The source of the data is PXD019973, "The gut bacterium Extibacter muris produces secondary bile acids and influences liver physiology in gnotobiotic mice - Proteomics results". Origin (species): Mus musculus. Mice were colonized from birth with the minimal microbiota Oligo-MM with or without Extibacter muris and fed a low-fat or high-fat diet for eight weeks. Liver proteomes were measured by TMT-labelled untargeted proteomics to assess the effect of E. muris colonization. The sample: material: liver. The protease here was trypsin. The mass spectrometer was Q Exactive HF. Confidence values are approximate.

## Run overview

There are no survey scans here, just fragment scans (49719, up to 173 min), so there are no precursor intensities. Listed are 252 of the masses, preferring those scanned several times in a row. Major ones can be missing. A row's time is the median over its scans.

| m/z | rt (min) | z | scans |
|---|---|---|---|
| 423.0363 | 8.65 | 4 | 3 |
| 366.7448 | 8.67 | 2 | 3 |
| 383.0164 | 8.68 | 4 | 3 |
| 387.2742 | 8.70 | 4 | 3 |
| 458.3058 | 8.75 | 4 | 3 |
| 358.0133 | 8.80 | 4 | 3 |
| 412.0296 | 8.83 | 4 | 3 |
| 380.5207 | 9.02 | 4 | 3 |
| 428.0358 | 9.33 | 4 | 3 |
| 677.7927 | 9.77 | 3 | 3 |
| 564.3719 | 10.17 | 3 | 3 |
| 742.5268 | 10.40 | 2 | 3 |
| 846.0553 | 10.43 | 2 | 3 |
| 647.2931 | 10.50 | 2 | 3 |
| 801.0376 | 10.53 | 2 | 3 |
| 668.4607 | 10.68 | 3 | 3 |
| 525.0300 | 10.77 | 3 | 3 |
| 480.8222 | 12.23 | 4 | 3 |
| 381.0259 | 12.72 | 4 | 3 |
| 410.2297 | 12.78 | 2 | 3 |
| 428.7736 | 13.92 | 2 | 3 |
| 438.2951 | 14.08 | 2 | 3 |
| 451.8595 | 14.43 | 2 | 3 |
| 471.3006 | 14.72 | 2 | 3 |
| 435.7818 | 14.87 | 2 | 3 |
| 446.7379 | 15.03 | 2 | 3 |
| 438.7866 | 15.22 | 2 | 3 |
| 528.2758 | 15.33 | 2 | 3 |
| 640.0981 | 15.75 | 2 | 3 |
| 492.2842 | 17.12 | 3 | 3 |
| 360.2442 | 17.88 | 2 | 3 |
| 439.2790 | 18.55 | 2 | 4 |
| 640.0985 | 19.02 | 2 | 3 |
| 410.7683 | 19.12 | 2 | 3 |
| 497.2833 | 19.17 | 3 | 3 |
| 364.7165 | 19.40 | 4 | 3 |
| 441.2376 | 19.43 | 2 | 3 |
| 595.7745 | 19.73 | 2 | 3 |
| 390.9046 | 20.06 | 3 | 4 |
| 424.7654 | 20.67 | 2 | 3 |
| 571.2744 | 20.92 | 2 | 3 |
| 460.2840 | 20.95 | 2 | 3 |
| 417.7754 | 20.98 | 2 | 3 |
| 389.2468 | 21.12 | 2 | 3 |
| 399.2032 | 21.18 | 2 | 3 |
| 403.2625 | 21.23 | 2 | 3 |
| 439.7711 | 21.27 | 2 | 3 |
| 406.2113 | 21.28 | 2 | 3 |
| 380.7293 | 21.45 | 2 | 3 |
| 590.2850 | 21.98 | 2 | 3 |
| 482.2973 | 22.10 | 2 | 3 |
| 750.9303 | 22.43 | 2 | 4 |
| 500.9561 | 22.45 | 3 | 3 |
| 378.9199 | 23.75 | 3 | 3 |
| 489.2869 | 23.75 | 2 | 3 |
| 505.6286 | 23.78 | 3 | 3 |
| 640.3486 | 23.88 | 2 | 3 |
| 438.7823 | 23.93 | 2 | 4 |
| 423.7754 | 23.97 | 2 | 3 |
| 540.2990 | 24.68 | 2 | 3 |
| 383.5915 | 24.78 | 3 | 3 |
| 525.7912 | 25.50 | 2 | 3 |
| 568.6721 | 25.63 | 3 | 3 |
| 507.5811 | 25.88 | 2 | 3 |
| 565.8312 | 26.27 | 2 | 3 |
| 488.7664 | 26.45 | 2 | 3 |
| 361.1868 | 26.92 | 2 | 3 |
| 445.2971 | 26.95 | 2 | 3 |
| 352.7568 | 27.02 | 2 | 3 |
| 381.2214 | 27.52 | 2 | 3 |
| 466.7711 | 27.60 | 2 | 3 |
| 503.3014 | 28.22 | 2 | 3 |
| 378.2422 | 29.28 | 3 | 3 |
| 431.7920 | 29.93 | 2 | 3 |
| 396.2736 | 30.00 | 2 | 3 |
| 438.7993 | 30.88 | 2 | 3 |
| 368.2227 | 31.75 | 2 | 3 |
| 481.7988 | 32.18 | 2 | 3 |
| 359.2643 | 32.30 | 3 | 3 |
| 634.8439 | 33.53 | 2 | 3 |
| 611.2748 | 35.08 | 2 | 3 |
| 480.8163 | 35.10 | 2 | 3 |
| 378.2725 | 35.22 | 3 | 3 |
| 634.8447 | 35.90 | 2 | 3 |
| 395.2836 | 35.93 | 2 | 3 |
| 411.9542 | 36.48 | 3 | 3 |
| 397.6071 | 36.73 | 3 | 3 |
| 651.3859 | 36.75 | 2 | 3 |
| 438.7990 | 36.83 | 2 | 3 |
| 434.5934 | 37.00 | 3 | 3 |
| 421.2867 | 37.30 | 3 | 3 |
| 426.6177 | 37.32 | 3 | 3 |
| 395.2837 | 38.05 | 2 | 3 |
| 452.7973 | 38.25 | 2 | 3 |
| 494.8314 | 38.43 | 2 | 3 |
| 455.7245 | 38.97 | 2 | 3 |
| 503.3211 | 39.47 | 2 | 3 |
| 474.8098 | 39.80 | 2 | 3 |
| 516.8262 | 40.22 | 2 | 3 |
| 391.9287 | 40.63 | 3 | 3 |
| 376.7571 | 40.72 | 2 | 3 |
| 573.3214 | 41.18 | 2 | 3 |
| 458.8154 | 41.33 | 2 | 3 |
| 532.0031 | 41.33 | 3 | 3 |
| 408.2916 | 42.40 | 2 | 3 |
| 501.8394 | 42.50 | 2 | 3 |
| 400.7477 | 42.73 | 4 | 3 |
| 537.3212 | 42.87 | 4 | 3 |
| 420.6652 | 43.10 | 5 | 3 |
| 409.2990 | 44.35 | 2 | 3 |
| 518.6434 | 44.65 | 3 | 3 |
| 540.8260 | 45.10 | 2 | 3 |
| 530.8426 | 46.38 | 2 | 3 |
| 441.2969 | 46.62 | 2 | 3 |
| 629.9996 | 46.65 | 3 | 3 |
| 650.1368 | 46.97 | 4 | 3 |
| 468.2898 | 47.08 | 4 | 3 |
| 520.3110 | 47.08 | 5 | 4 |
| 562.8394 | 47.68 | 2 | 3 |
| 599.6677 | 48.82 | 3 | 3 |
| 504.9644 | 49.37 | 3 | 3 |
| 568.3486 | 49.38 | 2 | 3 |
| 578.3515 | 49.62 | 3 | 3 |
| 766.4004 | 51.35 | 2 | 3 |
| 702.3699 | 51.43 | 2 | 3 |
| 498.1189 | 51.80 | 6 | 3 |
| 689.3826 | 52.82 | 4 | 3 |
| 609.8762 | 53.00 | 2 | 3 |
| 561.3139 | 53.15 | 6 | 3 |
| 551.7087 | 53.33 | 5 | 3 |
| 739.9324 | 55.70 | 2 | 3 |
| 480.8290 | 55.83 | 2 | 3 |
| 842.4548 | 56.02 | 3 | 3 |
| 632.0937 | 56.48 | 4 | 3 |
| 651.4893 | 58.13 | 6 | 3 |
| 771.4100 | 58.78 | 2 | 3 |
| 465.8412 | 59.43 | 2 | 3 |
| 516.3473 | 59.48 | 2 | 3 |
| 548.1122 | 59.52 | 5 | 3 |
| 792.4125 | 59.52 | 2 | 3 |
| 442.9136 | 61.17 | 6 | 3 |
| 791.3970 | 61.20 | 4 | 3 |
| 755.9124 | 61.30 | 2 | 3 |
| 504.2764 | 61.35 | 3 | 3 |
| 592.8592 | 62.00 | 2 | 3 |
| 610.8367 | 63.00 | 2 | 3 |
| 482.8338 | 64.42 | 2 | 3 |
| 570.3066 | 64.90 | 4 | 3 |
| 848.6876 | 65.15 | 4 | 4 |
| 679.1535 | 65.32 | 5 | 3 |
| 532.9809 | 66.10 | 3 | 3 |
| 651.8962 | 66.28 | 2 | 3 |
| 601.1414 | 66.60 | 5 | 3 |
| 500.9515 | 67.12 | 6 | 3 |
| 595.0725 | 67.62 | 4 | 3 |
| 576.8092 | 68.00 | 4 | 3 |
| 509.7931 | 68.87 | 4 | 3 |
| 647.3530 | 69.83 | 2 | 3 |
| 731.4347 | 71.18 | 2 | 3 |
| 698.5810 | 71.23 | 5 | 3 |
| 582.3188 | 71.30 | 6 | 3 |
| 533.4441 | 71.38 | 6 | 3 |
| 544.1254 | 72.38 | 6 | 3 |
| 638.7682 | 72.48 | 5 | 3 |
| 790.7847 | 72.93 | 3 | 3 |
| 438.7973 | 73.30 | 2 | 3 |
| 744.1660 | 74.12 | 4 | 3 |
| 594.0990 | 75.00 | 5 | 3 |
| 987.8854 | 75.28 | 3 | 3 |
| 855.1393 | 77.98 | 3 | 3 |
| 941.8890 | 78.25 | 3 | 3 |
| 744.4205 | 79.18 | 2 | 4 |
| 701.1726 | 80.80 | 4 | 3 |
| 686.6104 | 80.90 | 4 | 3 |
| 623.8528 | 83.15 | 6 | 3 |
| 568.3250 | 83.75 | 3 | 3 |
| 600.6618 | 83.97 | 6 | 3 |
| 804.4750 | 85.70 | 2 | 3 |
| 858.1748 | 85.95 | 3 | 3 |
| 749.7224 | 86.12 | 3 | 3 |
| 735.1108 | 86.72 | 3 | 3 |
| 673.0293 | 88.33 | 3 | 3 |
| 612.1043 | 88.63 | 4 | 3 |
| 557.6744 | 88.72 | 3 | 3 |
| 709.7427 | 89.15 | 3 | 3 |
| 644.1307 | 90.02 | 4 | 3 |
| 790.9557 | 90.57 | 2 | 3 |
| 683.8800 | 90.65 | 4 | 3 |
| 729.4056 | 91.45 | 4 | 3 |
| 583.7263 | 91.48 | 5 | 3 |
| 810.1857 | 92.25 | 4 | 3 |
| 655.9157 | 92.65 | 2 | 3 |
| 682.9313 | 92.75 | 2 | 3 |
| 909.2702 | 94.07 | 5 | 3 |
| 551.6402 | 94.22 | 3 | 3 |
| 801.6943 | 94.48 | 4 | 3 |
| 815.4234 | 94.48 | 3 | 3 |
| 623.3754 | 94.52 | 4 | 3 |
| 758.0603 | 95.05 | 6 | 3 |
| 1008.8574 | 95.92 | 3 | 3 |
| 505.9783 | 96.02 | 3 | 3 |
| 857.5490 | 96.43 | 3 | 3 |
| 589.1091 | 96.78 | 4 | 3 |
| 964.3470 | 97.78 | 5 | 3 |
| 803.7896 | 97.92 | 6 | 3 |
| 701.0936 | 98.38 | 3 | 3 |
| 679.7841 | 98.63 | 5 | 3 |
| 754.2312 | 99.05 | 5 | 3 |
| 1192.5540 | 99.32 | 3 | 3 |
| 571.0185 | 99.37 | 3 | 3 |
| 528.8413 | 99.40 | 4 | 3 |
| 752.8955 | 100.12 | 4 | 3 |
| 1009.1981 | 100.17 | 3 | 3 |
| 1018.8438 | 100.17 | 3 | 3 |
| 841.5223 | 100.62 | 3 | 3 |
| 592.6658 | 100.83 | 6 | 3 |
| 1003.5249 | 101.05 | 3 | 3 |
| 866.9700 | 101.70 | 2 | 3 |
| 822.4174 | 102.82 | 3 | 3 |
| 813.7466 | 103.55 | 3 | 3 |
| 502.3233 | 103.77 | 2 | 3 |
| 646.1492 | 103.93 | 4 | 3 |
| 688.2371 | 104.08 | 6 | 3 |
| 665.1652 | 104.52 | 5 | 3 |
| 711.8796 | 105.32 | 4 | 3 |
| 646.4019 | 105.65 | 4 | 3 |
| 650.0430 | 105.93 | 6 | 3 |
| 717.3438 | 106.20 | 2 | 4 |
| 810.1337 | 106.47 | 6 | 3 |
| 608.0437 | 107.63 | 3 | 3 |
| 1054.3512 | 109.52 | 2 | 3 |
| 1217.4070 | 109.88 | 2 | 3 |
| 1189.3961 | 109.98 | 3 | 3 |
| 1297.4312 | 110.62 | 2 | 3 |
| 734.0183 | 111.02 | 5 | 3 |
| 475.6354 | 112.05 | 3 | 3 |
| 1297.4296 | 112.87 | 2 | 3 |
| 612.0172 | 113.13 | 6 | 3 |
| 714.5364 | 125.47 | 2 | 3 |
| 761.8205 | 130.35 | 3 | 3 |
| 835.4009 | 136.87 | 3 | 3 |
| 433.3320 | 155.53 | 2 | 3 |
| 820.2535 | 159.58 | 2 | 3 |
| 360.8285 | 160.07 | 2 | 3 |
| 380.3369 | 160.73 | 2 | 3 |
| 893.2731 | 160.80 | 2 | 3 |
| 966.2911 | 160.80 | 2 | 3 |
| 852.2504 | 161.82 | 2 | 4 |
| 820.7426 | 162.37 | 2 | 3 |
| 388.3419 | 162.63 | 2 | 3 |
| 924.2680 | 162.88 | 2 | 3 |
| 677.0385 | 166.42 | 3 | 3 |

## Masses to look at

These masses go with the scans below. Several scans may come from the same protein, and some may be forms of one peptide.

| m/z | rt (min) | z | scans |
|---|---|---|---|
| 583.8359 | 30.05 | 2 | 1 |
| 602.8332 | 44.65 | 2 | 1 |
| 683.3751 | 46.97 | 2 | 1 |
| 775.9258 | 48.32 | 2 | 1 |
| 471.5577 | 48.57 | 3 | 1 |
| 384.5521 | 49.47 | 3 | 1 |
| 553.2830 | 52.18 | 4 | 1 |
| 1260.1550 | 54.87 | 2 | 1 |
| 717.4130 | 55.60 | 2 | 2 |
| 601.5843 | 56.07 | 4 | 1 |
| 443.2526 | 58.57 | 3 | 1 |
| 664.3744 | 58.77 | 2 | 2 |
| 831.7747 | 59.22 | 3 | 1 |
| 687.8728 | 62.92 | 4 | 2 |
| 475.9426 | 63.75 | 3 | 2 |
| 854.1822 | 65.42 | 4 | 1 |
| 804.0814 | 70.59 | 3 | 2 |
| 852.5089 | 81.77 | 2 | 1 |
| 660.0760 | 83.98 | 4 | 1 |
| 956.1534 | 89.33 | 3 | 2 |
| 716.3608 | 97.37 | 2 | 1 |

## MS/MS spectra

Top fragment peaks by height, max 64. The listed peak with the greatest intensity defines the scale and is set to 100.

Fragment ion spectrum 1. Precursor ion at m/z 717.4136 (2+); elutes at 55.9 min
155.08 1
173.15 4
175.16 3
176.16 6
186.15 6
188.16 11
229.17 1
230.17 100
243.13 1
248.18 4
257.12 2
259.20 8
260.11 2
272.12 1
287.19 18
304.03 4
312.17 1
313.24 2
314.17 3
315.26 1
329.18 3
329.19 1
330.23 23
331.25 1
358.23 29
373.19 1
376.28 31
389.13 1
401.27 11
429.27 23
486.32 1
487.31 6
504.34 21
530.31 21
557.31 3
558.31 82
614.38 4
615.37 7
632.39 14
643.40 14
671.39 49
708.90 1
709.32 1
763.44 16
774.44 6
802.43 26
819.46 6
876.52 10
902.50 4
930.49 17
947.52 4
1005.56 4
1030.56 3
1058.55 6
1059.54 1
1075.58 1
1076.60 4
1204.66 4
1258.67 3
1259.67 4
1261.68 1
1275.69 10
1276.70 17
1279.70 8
Fragment matches:
y1 +K(+229.16): 376.28
y2 +Q: 504.34
y3 +Q: 632.39
y4 +M: 763.44
y5 +L: 876.52
y6 +E: 1005.56
y7 +A: 1076.60
b1 +(+229.16)-G: 287.19
b2 +A: 358.23
b3 +A: 429.27
b4 +E: 558.31
b5 +L: 671.39
b6 +M: 802.43
b7 +Q: 930.49
b8 +Q: 1058.55
y2-H2O: 486.32
y2-NH3: 487.31
y3-H2O: 614.38
y3-NH3: 615.37
a1: 259.20
a2: 330.23
a3: 401.27
a4: 530.31
a5: 643.40
a6: 774.44
a7: 902.50
a8: 1030.56
p-NH3++: 708.90
int. EL: 243.13
int. QQ: 257.12
int. MQ: 260.11
int. AAE: 272.12
int. AEL: 314.17
int. LMQ: 373.19
whole tag: 230.17
Interpretation: (+229.16)-GAAELMQQK(+229.16) - 0.99
Source protein: Betaine--homocysteine S-methyltransferase 1 (Bhmt, O35490)

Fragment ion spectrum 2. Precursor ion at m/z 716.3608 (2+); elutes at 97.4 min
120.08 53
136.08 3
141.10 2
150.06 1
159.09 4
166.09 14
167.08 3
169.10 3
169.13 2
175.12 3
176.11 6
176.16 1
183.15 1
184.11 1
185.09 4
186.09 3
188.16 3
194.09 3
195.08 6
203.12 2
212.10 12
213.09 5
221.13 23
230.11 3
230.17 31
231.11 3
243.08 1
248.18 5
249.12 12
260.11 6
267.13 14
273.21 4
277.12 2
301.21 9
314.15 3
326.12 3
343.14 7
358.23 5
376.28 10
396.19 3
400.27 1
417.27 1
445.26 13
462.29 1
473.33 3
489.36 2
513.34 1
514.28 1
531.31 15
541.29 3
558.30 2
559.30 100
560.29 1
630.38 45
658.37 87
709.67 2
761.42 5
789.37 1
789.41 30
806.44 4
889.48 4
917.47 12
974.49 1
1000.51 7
Fragment matches:
y1 +F: 166.09
y2 +T: 267.13
b1 +(+229.16)-A: 301.21
b2 +G: 358.23
b3 +S: 445.26
b4 +N: 559.30
b5 +V: 658.37
b6 +M: 789.41
b7 +Q: 917.47
y2-H2O: 249.12
y3-H2O: 396.19
b4-H2O: 541.29
b8-H2O: 1000.51
a1: 273.21
a3: 417.27
a4: 531.31
a5: 630.38
a6: 761.42
a7: 889.48
int. QT-H2O: 212.10
int. QT: 230.11
int. MQ: 260.11
Imm-F: 120.08
whole tag: 230.17
Interpretation: (+229.16)-AGSNVMQTFTF - 0.99
Source protein: Betaine--homocysteine S-methyltransferase 1 (Bhmt, O35490)

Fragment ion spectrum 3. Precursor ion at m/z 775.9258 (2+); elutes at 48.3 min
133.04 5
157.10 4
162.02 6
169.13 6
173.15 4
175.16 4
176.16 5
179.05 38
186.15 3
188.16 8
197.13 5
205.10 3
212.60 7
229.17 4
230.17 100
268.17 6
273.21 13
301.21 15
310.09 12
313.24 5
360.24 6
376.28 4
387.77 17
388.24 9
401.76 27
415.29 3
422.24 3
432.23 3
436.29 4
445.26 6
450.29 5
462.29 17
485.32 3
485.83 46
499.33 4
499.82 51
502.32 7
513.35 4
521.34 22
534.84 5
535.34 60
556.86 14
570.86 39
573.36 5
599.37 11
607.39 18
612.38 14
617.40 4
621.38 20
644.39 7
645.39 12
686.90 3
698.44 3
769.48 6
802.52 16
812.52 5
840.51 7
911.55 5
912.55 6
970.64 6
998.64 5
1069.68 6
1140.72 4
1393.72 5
Fragment matches:
y1 +C(+57.02): 179.05
y2 +M: 310.09
b1 +(+229.16)-A: 301.21
b2 +S: 388.24
b3 +G: 445.26
b4 +K(+229.16): 802.52
b5++ +P: 450.29
b6 +V: 998.64
b6++: 499.82
b7 +A: 1069.68
b7++: 535.34
b8 +A: 1140.72
b8++: 570.86
b9++ +T: 621.38
b10++ +M: 686.90
b9-H2O++: 612.38
a1: 273.21
a2: 360.24
a6: 970.64
int. PV-CO: 169.13
int. PV: 197.13
int. PVA: 268.17
int. GK(+229.16): 415.29
int. SGK(+229.16): 502.32
int. SGK(+229.16)P: 599.37
Imm-C(cam): 133.04
whole tag: 230.17
Interpretation: (+229.16)-ASGK(+229.16)PVAATMC(+57.02) - 0.99
Source protein: Betaine--homocysteine S-methyltransferase 1 (Bhmt, O35490)

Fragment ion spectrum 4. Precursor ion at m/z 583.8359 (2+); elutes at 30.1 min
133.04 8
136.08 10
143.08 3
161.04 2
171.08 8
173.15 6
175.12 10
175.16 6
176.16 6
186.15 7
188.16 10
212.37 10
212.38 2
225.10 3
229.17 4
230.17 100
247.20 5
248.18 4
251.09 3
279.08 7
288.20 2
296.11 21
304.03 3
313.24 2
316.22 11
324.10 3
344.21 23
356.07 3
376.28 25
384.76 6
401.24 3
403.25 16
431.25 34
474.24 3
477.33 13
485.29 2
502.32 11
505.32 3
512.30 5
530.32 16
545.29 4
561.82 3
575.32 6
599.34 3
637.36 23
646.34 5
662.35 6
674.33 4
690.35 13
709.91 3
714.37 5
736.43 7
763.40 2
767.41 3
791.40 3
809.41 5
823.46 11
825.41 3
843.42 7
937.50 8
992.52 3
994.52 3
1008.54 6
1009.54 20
Fragment matches:
y1 +K(+229.16): 376.28
y5: 736.43
y6 +S: 823.46
b1 +(+229.16)-N: 344.21
b2 +S: 431.25
b6: 791.40
a1: 316.22
a2: 403.25
a6: 763.40
p-NH3++: 575.32
whole tag: 230.17
Interpretation: (+229.16)-NSMTAGK(+229.16) - 0.85
Source protein: Propionyl-CoA carboxylase alpha chain, mitochondrial (Pcca, Q91ZA3)

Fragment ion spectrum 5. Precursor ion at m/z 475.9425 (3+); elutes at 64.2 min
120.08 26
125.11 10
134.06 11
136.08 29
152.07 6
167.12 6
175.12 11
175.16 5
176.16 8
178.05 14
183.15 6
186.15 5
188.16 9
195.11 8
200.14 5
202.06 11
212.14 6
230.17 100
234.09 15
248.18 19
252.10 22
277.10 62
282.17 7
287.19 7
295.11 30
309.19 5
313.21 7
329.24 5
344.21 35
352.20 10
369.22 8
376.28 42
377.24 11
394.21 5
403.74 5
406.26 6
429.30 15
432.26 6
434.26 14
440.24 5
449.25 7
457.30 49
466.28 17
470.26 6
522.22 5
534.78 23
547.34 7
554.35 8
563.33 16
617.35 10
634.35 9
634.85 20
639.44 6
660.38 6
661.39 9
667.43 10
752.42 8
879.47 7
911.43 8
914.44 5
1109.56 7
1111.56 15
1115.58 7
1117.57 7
Fragment matches:
y1 +K(+229.16): 376.28
y6: 879.47
y6++: 440.24
b1 +(+229.16)-G: 287.19
b2 +F: 434.26
b3 +L: 547.34
a2: 406.26
Imm-F: 120.08
whole tag: 230.17
Interpretation: (+229.16)-GFLPPASEK(+229.16) + a sodium ion in place of a proton (+21.982 Da) (site open) - 0.30
Source protein: Betaine--homocysteine S-methyltransferase 1 (Bhmt, O35490) (or a close relative), if the peptide is right

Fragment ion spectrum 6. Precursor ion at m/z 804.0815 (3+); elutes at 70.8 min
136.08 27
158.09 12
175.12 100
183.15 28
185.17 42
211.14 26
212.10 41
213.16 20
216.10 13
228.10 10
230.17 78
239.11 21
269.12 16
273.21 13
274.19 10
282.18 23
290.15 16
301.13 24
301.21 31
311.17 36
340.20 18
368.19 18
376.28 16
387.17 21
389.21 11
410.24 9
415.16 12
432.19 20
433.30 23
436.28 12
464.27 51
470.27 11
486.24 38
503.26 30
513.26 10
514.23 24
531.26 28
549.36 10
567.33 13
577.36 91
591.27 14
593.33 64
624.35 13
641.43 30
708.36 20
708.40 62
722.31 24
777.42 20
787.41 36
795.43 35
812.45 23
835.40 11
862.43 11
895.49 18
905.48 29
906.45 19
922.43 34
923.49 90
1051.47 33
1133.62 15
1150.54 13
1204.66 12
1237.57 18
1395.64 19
Fragment matches:
y1 +K(+229.16): 376.28
y2 +G: 433.30
y3 +C(+57.02): 593.33
y4 +D: 708.36
y6 +TP: 906.45
b1 +(+229.16)-A: 301.21
b2 +Y: 464.27
b3 +L: 577.36
b4 +M: 708.40
b5 +S: 795.43
b6 +Q: 923.49
b8 +PL: 1133.62
b9 +A: 1204.66
y7-H2O++: 513.26
b5-H2O: 777.42
b6-H2O: 905.48
a1: 273.21
a2: 436.28
a3: 549.36
a6: 895.49
int. PL-CO: 183.15
int. PL: 211.14
int. SQ: 216.10
int. HT: 239.11
int. PLA: 282.18
int. YH: 301.13
int. QPLA: 410.24
Imm-Y: 136.08
whole tag: 230.17
Interpretation: (+229.16)-AYLMSQPLAYHTPDC(+57.02)GK(+229.16) - 0.99
Source protein: Betaine--homocysteine S-methyltransferase 1 (Bhmt, O35490)

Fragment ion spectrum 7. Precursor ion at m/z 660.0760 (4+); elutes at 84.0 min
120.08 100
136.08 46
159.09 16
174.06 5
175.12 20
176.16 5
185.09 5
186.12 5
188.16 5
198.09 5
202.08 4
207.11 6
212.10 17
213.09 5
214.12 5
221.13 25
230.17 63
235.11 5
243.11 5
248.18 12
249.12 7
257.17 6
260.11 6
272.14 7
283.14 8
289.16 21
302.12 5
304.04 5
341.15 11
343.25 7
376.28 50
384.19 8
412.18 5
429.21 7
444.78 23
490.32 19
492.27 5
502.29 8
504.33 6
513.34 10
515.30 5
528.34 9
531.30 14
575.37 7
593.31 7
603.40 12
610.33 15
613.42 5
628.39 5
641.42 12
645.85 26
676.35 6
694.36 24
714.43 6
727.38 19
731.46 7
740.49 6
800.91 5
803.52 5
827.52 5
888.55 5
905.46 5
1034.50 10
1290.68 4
Fragment matches:
y1 +R: 175.12
y2 +N: 289.16
y5 +K(+229.16)LE: 888.55
y5++: 444.78
y6++ +D: 502.29
y8++ +SE: 610.33
y9 +A: 1290.68
y9++: 645.85
y10++ +Y: 727.38
y11++ +F: 800.91
b5: 429.21
y2-NH3: 272.14
b3-H2O: 198.09
b5-NH3: 412.18
int. NV-CO: 186.12
int. SN: 202.08
int. YA-CO: 207.11
int. NV: 214.12
int. TF-CO: 221.13
int. YA: 235.11
int. TF: 249.12
int. MQ: 260.11
int. K(+229.16)LEN: 714.43
Imm-F: 120.08
Imm-Y: 136.08
whole tag: 230.17
Interpretation: AGSNVMQTFTFYASEDK(+229.16)LENR - 0.99
Source protein: Betaine--homocysteine S-methyltransferase 1 (Bhmt, O35490)

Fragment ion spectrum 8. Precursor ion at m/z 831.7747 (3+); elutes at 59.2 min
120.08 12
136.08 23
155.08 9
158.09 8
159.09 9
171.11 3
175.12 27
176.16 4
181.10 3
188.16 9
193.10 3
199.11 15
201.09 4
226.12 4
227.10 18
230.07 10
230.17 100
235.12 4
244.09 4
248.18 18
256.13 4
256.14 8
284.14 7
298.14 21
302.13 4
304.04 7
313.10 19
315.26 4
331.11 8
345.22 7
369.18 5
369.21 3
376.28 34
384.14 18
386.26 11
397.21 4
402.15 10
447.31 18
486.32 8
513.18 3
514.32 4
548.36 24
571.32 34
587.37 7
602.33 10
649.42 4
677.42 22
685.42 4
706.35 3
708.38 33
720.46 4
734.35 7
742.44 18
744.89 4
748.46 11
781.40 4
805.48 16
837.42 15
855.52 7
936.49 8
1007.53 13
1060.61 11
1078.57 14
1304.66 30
Fragment matches:
y1 +R: 175.12
y3 +AV: 345.22
y5 +PE: 571.32
y6 +H: 708.38
y7 +E: 837.42
y8 +V: 936.49
y9 +A: 1007.53
y10 +A: 1078.57
y12 +PE: 1304.66
b4: 677.42
b5 +A: 748.46
b6 +G: 805.48
y1-NH3: 158.09
a2: 193.10
a4: 649.42
a5: 720.46
int. AGP: 226.12
int. PEA: 298.14
int. PEAA: 369.18
int. PEAV: 397.21
int. K(+229.16)AG: 486.32
Imm-Y: 136.08
Imm-W: 159.09
whole tag: 230.17
Interpretation: GYVK(+229.16)AGPWTPEAAVEHPEAVR - 0.99
Source protein: Betaine--homocysteine S-methyltransferase 1 (Bhmt, O35490)

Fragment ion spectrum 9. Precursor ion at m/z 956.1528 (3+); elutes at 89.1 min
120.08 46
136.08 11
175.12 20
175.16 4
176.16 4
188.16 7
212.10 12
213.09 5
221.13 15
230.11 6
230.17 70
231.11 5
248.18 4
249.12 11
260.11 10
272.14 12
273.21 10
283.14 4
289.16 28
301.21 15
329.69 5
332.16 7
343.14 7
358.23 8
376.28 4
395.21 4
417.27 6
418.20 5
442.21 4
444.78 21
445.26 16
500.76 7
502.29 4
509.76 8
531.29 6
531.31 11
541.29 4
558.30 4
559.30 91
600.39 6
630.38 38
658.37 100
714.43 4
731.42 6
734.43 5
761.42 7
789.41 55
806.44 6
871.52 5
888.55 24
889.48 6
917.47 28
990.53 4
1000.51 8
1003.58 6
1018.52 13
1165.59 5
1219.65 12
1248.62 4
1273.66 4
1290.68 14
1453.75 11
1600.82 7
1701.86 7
Relative to scan 7, the neutral mass is about 229.16 Da heavier. Shared peaks include that scan's y1, y2, y5, y5++, y6++ and y9. Moved by the same mass: scan 7's b5 to 658.37.
Fragment matches:
y1 +R: 175.12
y2 +N: 289.16
y3 +E: 418.20
y4 +L: 531.29
y5 +K(+229.16): 888.55
y5++: 444.78
y6 +D: 1003.58
y6++: 502.29
y8 +SE: 1219.65
y9 +A: 1290.68
y10 +Y: 1453.75
y11 +F: 1600.82
y12 +T: 1701.86
b1 +(+229.16)-A: 301.21
b2 +G: 358.23
b3 +S: 445.26
b4 +N: 559.30
b5 +V: 658.37
b6 +M: 789.41
b7 +Q: 917.47
b8 +T: 1018.52
b9 +F: 1165.59
y2-NH3: 272.14
y5-NH3: 871.52
y7-NH3++: 558.30
y9-NH3: 1273.66
b4-H2O: 541.29
b8-H2O: 1000.51
b10-H2O: 1248.62
a1: 273.21
a3: 417.27
a4: 531.31
a5: 630.38
a6: 761.42
a7: 889.48
a8: 990.53
int. QT-H2O: 212.10
int. TF-CO: 221.13
int. QT: 230.11
int. TF-H2O: 231.11
int. TF: 249.12
int. MQ: 260.11
int. K(+229.16)LE: 600.39
int. K(+229.16)LEN: 714.43
Imm-F: 120.08
Imm-Y: 136.08
whole tag: 230.17
Interpretation: (+229.16)-AGSNVMQTFTFYASEDK(+229.16)LENR - 0.99
Source protein: Betaine--homocysteine S-methyltransferase 1 (Bhmt, O35490)

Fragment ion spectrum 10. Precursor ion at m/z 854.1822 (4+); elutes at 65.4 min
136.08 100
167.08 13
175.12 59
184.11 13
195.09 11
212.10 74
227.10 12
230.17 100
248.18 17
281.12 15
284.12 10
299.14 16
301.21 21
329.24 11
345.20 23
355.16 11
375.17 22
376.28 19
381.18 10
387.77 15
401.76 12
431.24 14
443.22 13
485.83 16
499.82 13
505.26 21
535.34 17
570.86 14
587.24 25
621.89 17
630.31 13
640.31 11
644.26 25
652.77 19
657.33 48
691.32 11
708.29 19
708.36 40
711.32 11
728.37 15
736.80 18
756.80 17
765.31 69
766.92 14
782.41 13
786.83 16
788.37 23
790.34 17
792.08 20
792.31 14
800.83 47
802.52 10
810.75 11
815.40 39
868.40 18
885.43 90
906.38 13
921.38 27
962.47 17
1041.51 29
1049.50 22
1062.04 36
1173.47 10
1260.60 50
Against scan 3, this peptide measures about 1862.86 Da heavier. The peaks in common include that scan's b1, b4, b6++, b7++ and b8++.
Fragment matches:
y1 +R: 175.12
y4 +C(+57.02)AV: 505.26
y6 +GE: 691.32
y7 +P: 788.37
y8 +P: 885.43
y8++: 443.22
y10 +GV: 1041.51
b1 +(+229.16)-A: 301.21
b4 +SGK(+229.16): 802.52
b4++: 401.76
b6++ +PV: 499.82
b7++ +A: 535.34
b8++ +A: 570.86
b11++ +TMC(+57.02): 766.92
b17++: 1062.04
b20+++ +LHG: 810.75
y8-NH3: 868.40
int. PGE: 284.12
int. PPGE: 381.18
whole tag: 230.17
Interpretation: (+229.16)-ASGK(+229.16)PVAATMC(+57.02)IGPEGDLHGVPPGEC(+57.02)AVR with a sodium ion in place of a proton (+21.982 Da); the site is not settled - 0.90
Source protein: Betaine--homocysteine S-methyltransferase 1 (Bhmt, O35490)

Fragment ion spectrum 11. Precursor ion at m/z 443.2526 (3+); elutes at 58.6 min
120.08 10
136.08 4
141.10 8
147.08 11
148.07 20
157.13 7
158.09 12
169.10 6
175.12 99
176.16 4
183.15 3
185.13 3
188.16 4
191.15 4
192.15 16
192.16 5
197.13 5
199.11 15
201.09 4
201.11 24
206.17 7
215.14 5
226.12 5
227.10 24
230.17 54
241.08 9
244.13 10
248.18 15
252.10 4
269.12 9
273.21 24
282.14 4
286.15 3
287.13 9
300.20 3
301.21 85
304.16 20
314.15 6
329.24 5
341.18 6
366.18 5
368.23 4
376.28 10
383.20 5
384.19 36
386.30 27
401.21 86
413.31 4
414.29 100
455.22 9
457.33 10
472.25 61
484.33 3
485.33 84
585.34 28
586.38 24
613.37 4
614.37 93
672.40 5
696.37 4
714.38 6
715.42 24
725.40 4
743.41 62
Fragment matches:
y1 +R: 175.12
y2 +E: 304.16
y3 +P: 401.21
y3++: 201.11
y4 +A: 472.25
y5 +L: 585.34
y6 +E: 714.38
b1 +(+229.16)-A: 301.21
b2 +I: 414.29
b3 +A: 485.33
b4 +E: 614.37
b5 +E: 743.41
y1-NH3: 158.09
y2-H2O: 286.15
y2-NH3: 287.13
y3-H2O: 383.20
y3-NH3: 384.19
y4-NH3: 455.22
y6-H2O: 696.37
b5-H2O: 725.40
a1: 273.21
a2: 386.30
a3: 457.33
a4: 586.38
a5: 715.42
int. AP-CO: 141.10
int. IA-CO: 157.13
int. AP: 169.10
int. IA: 185.13
int. PE-CO: 199.11
int. AE: 201.09
int. PE: 227.10
whole tag: 230.17
Interpretation: (+229.16)-AIAEELAPER - 0.99
Source protein: Betaine--homocysteine S-methyltransferase 1 (Bhmt, O35490) (or a close relative)

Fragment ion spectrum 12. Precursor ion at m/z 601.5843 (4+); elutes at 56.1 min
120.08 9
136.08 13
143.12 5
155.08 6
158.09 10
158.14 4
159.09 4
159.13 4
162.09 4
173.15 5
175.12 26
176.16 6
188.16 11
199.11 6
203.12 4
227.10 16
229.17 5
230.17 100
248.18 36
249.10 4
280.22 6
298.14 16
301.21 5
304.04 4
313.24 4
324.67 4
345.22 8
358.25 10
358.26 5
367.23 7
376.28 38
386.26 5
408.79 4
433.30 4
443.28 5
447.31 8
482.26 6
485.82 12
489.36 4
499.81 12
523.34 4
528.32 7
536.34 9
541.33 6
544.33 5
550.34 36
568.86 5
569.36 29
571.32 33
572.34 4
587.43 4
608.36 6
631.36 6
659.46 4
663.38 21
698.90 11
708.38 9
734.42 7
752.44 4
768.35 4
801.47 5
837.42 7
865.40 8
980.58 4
Relative to scan 8, the neutral mass is about 89.99 Da lighter. Recurring here: scan 8's y1, y3, y5, y6 and y7. Shifted by that mass: scan 8's b4 to 587.43 (b1 here).
Fragment matches:
y1 +R: 175.12
y3 +AV: 345.22
y5 +PE: 571.32
y6 +H: 708.38
y7 +E: 837.42
b1 +(+229.16)-K(+229.16): 587.43
b3++ +AG: 358.25
b5++ +PW: 499.81
b6++ +T: 550.34
b8++ +PE: 663.38
b9++ +A: 698.90
b10++ +A: 734.42
y1-NH3: 158.09
b6-H2O++: 541.33
int. PEA: 298.14
Imm-W: 159.09
whole tag: 230.17
Interpretation: (+229.16)-K(+229.16)AGPWTPEAAVEHPEAVR - 0.99
Source protein: Betaine--homocysteine S-methyltransferase 1 (Bhmt, O35490)

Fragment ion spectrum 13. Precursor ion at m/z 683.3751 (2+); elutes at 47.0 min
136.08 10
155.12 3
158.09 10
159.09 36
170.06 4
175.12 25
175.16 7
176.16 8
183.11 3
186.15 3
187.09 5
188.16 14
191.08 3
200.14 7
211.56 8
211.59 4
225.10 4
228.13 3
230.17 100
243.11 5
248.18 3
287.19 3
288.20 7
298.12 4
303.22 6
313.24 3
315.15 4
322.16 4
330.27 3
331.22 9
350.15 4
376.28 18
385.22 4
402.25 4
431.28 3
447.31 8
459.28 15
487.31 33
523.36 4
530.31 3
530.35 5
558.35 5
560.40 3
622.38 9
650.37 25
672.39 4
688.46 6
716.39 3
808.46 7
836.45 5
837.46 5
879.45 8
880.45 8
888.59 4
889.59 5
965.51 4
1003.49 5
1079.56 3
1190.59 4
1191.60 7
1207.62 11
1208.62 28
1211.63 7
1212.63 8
Fragment matches:
y1 +R: 175.12
y2 +L: 288.20
y3 +N: 402.25
y4 +Q: 530.31
y5 +W: 716.39
y6 +Y: 879.45
b2 +K(+229.16)E: 487.31
b3 +Y: 650.37
b4 +W: 836.45
y1-NH3: 158.09
y3-NH3: 385.22
a1: 330.27
a3: 622.38
a4: 808.46
Imm-Y: 136.08
Imm-W: 159.09
whole tag: 230.17
b4 isotope: 837.46
y6 isotope: 880.45
Interpretation: K(+229.16)EYWQNLR - 0.90
Source protein: Betaine--homocysteine S-methyltransferase 1 (Bhmt, O35490)

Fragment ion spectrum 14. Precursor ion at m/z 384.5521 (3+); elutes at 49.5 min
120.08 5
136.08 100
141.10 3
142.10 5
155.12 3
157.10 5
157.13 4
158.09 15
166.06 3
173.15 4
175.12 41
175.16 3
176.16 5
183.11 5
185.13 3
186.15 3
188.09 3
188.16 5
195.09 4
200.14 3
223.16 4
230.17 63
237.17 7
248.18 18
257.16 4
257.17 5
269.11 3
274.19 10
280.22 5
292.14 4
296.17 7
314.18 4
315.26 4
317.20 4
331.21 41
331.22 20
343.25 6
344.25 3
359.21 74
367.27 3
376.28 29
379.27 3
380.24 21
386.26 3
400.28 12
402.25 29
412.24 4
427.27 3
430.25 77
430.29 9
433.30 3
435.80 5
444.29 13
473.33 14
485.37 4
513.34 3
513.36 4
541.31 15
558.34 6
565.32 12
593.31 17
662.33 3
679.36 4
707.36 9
Fragment matches:
y1 +R: 175.12
y2 +V: 274.19
y3 +G: 331.21
y4 +L: 444.29
y5 +N: 558.34
b1 +(+229.16)-E: 359.21
b2 +A: 430.25
b3 +Y: 593.31
b4 +N: 707.36
y1-NH3: 158.09
y2-NH3: 257.16
y3-NH3: 314.18
y4-NH3: 427.27
y5-NH3: 541.31
b2-H2O: 412.24
a1: 331.22
a2: 402.25
a3: 565.32
a4: 679.36
int. GV: 157.10
Imm-Y: 136.08
whole tag: 230.17
Interpretation: (+229.16)-EAYNLGVR via the M+1 peak - 0.99
Source protein: Betaine--homocysteine S-methyltransferase 1 (Bhmt, O35490)

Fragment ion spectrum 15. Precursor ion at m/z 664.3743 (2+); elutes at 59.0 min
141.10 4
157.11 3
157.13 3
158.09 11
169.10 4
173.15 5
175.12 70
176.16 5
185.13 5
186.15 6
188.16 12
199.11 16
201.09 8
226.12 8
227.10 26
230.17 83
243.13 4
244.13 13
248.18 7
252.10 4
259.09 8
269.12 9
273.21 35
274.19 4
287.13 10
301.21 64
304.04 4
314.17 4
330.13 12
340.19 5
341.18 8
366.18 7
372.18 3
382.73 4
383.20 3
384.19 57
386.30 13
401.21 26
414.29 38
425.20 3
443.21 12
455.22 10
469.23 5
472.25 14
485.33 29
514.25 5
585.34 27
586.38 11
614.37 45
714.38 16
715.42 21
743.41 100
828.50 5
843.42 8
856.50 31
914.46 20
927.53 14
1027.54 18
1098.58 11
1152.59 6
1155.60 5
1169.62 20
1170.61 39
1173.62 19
Same neutral mass as scan 11, at another charge and at about the same time. Shared peaks include scan 11's b3, b4, b5, y1, y3, y4, y5 and y6.
Fragment matches:
y1 +R: 175.12
y3 +PE: 401.21
y4 +A: 472.25
y5 +L: 585.34
y6 +E: 714.38
y7 +E: 843.42
y8 +A: 914.46
y9 +I: 1027.54
b1 +(+229.16)-A: 301.21
b2 +I: 414.29
b3 +A: 485.33
b4 +E: 614.37
b5 +E: 743.41
b6 +L: 856.50
b7 +A: 927.53
y1-H2O: 157.11
y1-NH3: 158.09
y2-NH3: 287.13
y3-H2O: 383.20
y3-NH3: 384.19
y4-NH3: 455.22
a1: 273.21
a2: 386.30
a4: 586.38
a5: 715.42
a6: 828.50
int. AP-CO: 141.10
int. IA-CO: 157.13
int. AP: 169.10
int. IA: 185.13
int. PE-CO: 199.11
int. AE: 201.09
int. PE: 227.10
int. EL: 243.13
int. EE: 259.09
int. IAE: 314.17
int. AEE: 330.13
int. EEL: 372.18
int. IAEE: 443.21
whole tag: 230.17
Interpretation: (+229.16)-AIAEELAPER - 0.99
Source protein: Betaine--homocysteine S-methyltransferase 1 (Bhmt, O35490) (or a close relative)

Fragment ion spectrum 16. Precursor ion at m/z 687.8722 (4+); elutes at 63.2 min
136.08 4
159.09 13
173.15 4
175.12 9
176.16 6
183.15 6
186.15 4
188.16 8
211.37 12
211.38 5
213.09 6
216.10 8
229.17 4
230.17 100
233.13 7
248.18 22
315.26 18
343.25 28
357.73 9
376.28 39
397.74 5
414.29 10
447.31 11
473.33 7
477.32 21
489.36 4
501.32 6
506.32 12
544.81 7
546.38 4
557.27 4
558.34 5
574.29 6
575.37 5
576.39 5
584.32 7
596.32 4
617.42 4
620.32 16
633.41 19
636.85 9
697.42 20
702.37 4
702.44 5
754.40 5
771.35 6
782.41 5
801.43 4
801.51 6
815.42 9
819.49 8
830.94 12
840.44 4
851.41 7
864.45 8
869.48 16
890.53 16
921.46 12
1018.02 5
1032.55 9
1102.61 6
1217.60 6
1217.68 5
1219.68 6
Fragment matches:
y1 +K(+229.16): 376.28
y2 +T: 477.32
y3 +V: 576.39
y4 +G: 633.41
y5 +W: 819.49
y6 +A: 890.53
y8 +PD: 1102.61
y12++: 782.41
y13++ +P: 830.94
y16++ +PYN: 1018.02
b1 +(+229.16)-I: 343.25
b2 +A: 414.29
b3 +S: 501.32
b4 +G: 558.34
b5++ +R: 357.73
b8++ +PYN: 544.81
b10++ +PS: 636.85
b11++ +M: 702.37
b15+++: 620.32
b5-NH3: 697.42
b6-NH3++: 397.74
b9-H2O++: 584.32
b13-NH3++: 815.42
b15-NH3++: 921.46
a1: 315.26
a3: 473.33
int. PD: 213.09
int. ASG: 216.10
Imm-Y: 136.08
Imm-W: 159.09
whole tag: 230.17
Interpretation: (+229.16)-IASGRPYNPSMSRPDAWGVTK(+229.16) - 0.99
Source protein: Betaine--homocysteine S-methyltransferase 1 (Bhmt, O35490)

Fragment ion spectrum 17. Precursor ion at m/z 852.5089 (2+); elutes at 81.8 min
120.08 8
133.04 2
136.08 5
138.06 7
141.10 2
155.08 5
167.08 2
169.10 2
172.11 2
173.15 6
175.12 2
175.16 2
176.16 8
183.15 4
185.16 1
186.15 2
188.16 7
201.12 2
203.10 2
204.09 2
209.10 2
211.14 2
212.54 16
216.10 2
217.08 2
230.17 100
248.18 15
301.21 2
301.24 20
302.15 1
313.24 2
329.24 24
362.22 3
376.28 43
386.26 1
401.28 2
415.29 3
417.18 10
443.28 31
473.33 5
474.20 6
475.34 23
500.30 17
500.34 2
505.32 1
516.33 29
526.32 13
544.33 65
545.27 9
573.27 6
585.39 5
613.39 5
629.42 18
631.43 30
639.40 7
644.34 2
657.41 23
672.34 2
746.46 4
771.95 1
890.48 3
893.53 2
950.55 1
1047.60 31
Fragment matches:
y1 +K(+229.16): 376.28
y2 +V: 475.34
y4 +GV: 631.43
y5 +D: 746.46
y6 +F: 893.53
y7 +G: 950.55
y8 +P: 1047.60
b1 +(+229.16)-V: 329.24
b2 +N: 443.28
b3 +T: 544.33
b4 +I: 657.41
b3-H2O: 526.32
b4-H2O: 639.40
a1: 301.24
a2: 415.29
a3: 516.33
a4: 629.42
int. PG: 155.08
int. IP-CO: 183.15
int. IP: 211.14
int. NT: 216.10
int. PGF: 302.15
int. PGFD: 417.18
int. PGFDG: 474.20
int. PGFDGV: 573.27
Imm-F: 120.08
whole tag: 230.17
Interpretation: (+229.16)-VNTIPGFDGVVK(+229.16) - 0.99
Source protein: Propionyl-CoA carboxylase alpha chain, mitochondrial (Pcca, Q91ZA3)

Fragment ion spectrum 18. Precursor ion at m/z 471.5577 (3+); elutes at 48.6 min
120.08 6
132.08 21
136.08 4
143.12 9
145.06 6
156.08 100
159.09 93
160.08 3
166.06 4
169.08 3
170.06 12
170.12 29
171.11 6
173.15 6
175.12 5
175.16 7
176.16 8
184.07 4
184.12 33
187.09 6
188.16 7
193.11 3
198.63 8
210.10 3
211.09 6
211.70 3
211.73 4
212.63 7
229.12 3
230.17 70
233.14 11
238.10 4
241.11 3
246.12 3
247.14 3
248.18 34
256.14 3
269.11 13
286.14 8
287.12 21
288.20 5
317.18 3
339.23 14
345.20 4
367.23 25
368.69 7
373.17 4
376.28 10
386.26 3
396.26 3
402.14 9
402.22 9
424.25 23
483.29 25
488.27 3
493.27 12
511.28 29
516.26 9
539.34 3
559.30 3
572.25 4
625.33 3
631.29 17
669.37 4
Fragment matches:
y1 +H: 156.08
y2 +M: 287.12
y3 +D: 402.14
y5 +GL: 572.25
b1 +(+229.16)-H: 367.23
b1++: 184.12
b2 +G: 424.25
b2++: 212.63
b3 +S: 511.28
b3++: 256.14
y2-H2O: 269.11
b3-H2O: 493.27
b3-H2O++: 247.14
b5-H2O++: 368.69
a1: 339.23
a2: 396.26
a3: 483.29
int. GL-CO: 143.12
int. GS: 145.06
int. GL: 171.11
int. LD: 229.12
int. GLD: 286.14
int. SGLD: 373.17
Imm-W: 159.09
whole tag: 230.17
Interpretation: (+229.16)-HGSWGSGLDMH - 0.99
Source protein: Betaine--homocysteine S-methyltransferase 1 (Bhmt, O35490)

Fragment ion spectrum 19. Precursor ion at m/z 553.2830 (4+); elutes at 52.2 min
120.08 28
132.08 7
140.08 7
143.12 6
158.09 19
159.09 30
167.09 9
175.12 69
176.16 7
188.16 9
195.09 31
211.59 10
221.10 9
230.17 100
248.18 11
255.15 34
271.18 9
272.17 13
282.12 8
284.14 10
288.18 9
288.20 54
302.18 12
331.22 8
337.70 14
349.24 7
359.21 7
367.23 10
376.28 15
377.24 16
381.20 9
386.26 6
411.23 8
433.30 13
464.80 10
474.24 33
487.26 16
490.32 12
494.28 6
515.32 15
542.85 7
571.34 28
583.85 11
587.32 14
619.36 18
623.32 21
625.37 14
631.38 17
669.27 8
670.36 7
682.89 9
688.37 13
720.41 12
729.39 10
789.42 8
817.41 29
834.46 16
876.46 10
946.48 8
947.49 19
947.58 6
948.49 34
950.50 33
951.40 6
Fragment matches:
y1 +R: 175.12
y2 +I: 288.20
y4 +PW: 571.34
y5++ +K(+229.16): 464.80
y6++ +T: 515.32
y7++ +H: 583.85
b2 +HG: 195.09
b3 +S: 282.12
b7: 669.27
y1-NH3: 158.09
y2-NH3: 271.18
y12-H2O++: 834.46
a2: 167.09
Imm-W: 159.09
whole tag: 230.17
Interpretation: HGSWGSGLDM(+15.99)HTK(+229.16)PWIR - 0.99
Source protein: Betaine--homocysteine S-methyltransferase 1 (Bhmt, O35490)

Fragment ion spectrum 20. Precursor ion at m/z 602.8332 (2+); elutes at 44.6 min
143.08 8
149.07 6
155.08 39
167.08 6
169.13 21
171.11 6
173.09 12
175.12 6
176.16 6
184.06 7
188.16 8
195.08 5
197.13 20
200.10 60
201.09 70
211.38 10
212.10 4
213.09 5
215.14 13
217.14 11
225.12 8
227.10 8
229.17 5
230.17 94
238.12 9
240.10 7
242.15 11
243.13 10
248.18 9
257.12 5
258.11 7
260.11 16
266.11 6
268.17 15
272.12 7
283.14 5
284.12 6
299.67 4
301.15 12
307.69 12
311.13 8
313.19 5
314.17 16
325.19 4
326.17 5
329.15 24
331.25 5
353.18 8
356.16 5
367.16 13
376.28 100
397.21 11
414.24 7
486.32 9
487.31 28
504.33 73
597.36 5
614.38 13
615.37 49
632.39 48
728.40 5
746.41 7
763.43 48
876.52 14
Relative to scan 1, this peptide measures about 229.16 Da lighter. Shared peaks include scan 1's y1, y2, y3, y4 and y5. Shifted by that mass: that scan's b3 to 200.10, b4 to 329.15.
Fragment matches:
y1 +K(+229.16): 376.28
y2 +Q: 504.33
y3 +Q: 632.39
y4 +M: 763.43
y5 +L: 876.52
b3 +GAA: 200.10
b4 +E: 329.15
y2-H2O: 486.32
y2-NH3: 487.31
y3-H2O: 614.38
y3-NH3: 615.37
y4-NH3: 746.41
b4-H2O: 311.13
a4: 301.15
int. AA: 143.08
int. AE-CO: 173.09
int. AE: 201.09
int. EL-CO: 215.14
int. EL-H2O: 225.12
int. EL: 243.13
int. QQ: 257.12
int. MQ: 260.11
int. AAE: 272.12
int. AEL: 314.17
whole tag: 230.17
Interpretation: GAAELMQQK(+229.16) - 0.99
Source protein: Betaine--homocysteine S-methyltransferase 1 (Bhmt, O35490)

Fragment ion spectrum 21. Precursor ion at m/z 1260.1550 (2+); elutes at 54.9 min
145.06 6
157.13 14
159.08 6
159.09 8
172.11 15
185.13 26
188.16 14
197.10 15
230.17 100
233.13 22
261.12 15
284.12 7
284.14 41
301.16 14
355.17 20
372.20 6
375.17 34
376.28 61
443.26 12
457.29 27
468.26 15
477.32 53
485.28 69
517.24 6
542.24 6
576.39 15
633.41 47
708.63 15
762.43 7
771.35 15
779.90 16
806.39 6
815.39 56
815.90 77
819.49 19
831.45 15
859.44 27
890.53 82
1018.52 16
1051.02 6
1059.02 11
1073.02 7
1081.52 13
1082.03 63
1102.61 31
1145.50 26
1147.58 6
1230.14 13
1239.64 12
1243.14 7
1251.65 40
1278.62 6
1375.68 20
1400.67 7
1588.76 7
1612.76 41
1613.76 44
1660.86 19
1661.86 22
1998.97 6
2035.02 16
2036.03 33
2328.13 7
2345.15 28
Relative to scan 16, this peptide measures about 229.16 Da lighter. Recurring here: scan 16's y1, y2, y3, y4, y5, y6 and y8. Shifted by that mass: scan 16's b2 to 185.13.
Fragment matches:
y1 +K(+229.16): 376.28
y2 +T: 477.32
y3 +V: 576.39
y4 +G: 633.41
y5 +W: 819.49
y6 +A: 890.53
y8 +PD: 1102.61
y13: 1660.86
y16 +PYN: 2035.02
b2 +IA: 185.13
b5 +SGR: 485.28
b8 +PYN: 859.44
b15++: 815.39
b5-NH3: 468.26
b13-NH3: 1400.67
b15-NH3: 1612.76
b15-H2O++: 806.39
a2: 157.13
a5: 457.29
a8: 831.45
p-NH3++: 1251.65
int. SG: 145.06
int. AS: 159.08
int. PY-CO: 233.13
int. PY: 261.12
int. PDA: 284.12
int. SGR: 301.16
int. ASGR: 372.20
int. PYN: 375.17
Imm-W: 159.09
whole tag: 230.17
b15++ isotope: 815.90
b15-NH3 isotope: 1613.76
y13 isotope: 1661.86
y16 isotope: 2036.03
Interpretation: IASGRPYNPSMSRPDAWGVTK(+229.16) - 0.99
Source protein: Betaine--homocysteine S-methyltransferase 1 (Bhmt, O35490)

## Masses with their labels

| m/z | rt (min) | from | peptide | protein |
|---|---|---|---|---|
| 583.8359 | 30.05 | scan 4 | (+229.16)-NSMTAGK(+229.16) | Pcca |
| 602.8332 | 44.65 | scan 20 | GAAELMQQK(+229.16) | Bhmt |
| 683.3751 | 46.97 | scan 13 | K(+229.16)EYWQNLR | Bhmt |
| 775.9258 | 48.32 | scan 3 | (+229.16)-ASGK(+229.16)PVAATMC(+57.02) | Bhmt |
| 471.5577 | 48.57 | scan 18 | (+229.16)-HGSWGSGLDMH | Bhmt |
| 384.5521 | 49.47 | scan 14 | (+229.16)-EAYNLGVR via the M+1 peak | Bhmt |
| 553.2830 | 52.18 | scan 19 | HGSWGSGLDM(+15.99)HTK(+229.16)PWIR | Bhmt |
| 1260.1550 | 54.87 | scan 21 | IASGRPYNPSMSRPDAWGVTK(+229.16) | Bhmt |
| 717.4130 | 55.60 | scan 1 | (+229.16)-GAAELMQQK(+229.16) | Bhmt |
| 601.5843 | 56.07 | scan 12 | (+229.16)-K(+229.16)AGPWTPEAAVEHPEAVR | Bhmt |
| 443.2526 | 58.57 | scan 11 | (+229.16)-AIAEELAPER | Bhmt (or a close relative) |
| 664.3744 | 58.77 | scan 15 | (+229.16)-AIAEELAPER | Bhmt (or a close relative) |
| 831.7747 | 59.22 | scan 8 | GYVK(+229.16)AGPWTPEAAVEHPEAVR | Bhmt |
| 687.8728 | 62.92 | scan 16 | (+229.16)-IASGRPYNPSMSRPDAWGVTK(+229.16) | Bhmt |
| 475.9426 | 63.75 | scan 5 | (+229.16)-GFLPPASEK(+229.16), carrying a sodium ion in place of a proton (+21.982 Da) at an undetermined site (only a guess) | Bhmt (or a close relative), if the peptide is right |
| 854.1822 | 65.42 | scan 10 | (+229.16)-ASGK(+229.16)PVAATMC(+57.02)IGPEGDLHGVPPGEC(+57.02)AVR plus a sodium ion in place of a proton (+21.982 Da), site not determined | Bhmt |
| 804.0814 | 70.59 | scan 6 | (+229.16)-AYLMSQPLAYHTPDC(+57.02)GK(+229.16) | Bhmt |
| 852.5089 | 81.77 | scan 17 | (+229.16)-VNTIPGFDGVVK(+229.16) | Pcca |
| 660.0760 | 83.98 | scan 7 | AGSNVMQTFTFYASEDK(+229.16)LENR | Bhmt |
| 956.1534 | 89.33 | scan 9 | (+229.16)-AGSNVMQTFTFYASEDK(+229.16)LENR | Bhmt |
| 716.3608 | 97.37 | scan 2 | (+229.16)-AGSNVMQTFTF | Bhmt |

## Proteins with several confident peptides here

- Scans 1, 2, 3, 6, 7, 8, 9, 10, 11, 12, 13, 14, 15, 16, 18, 19, 20 and 21: 14 peptides of Betaine--homocysteine S-methyltransferase 1 (Bhmt, O35490). These scans cover residues 37-57, 66-86, 176-204, 242-258, 287-294, 309-318, 328-344 and 349-386 of its 407 residues. 1 of the peptides could also come from a close relative. Scan 5 may belong here too.
- Scans 4 and 17: 2 peptides of Propionyl-CoA carboxylase alpha chain, mitochondrial (Pcca, Q91ZA3). These scans cover residues 185-196 and 693-699 of its 724 residues.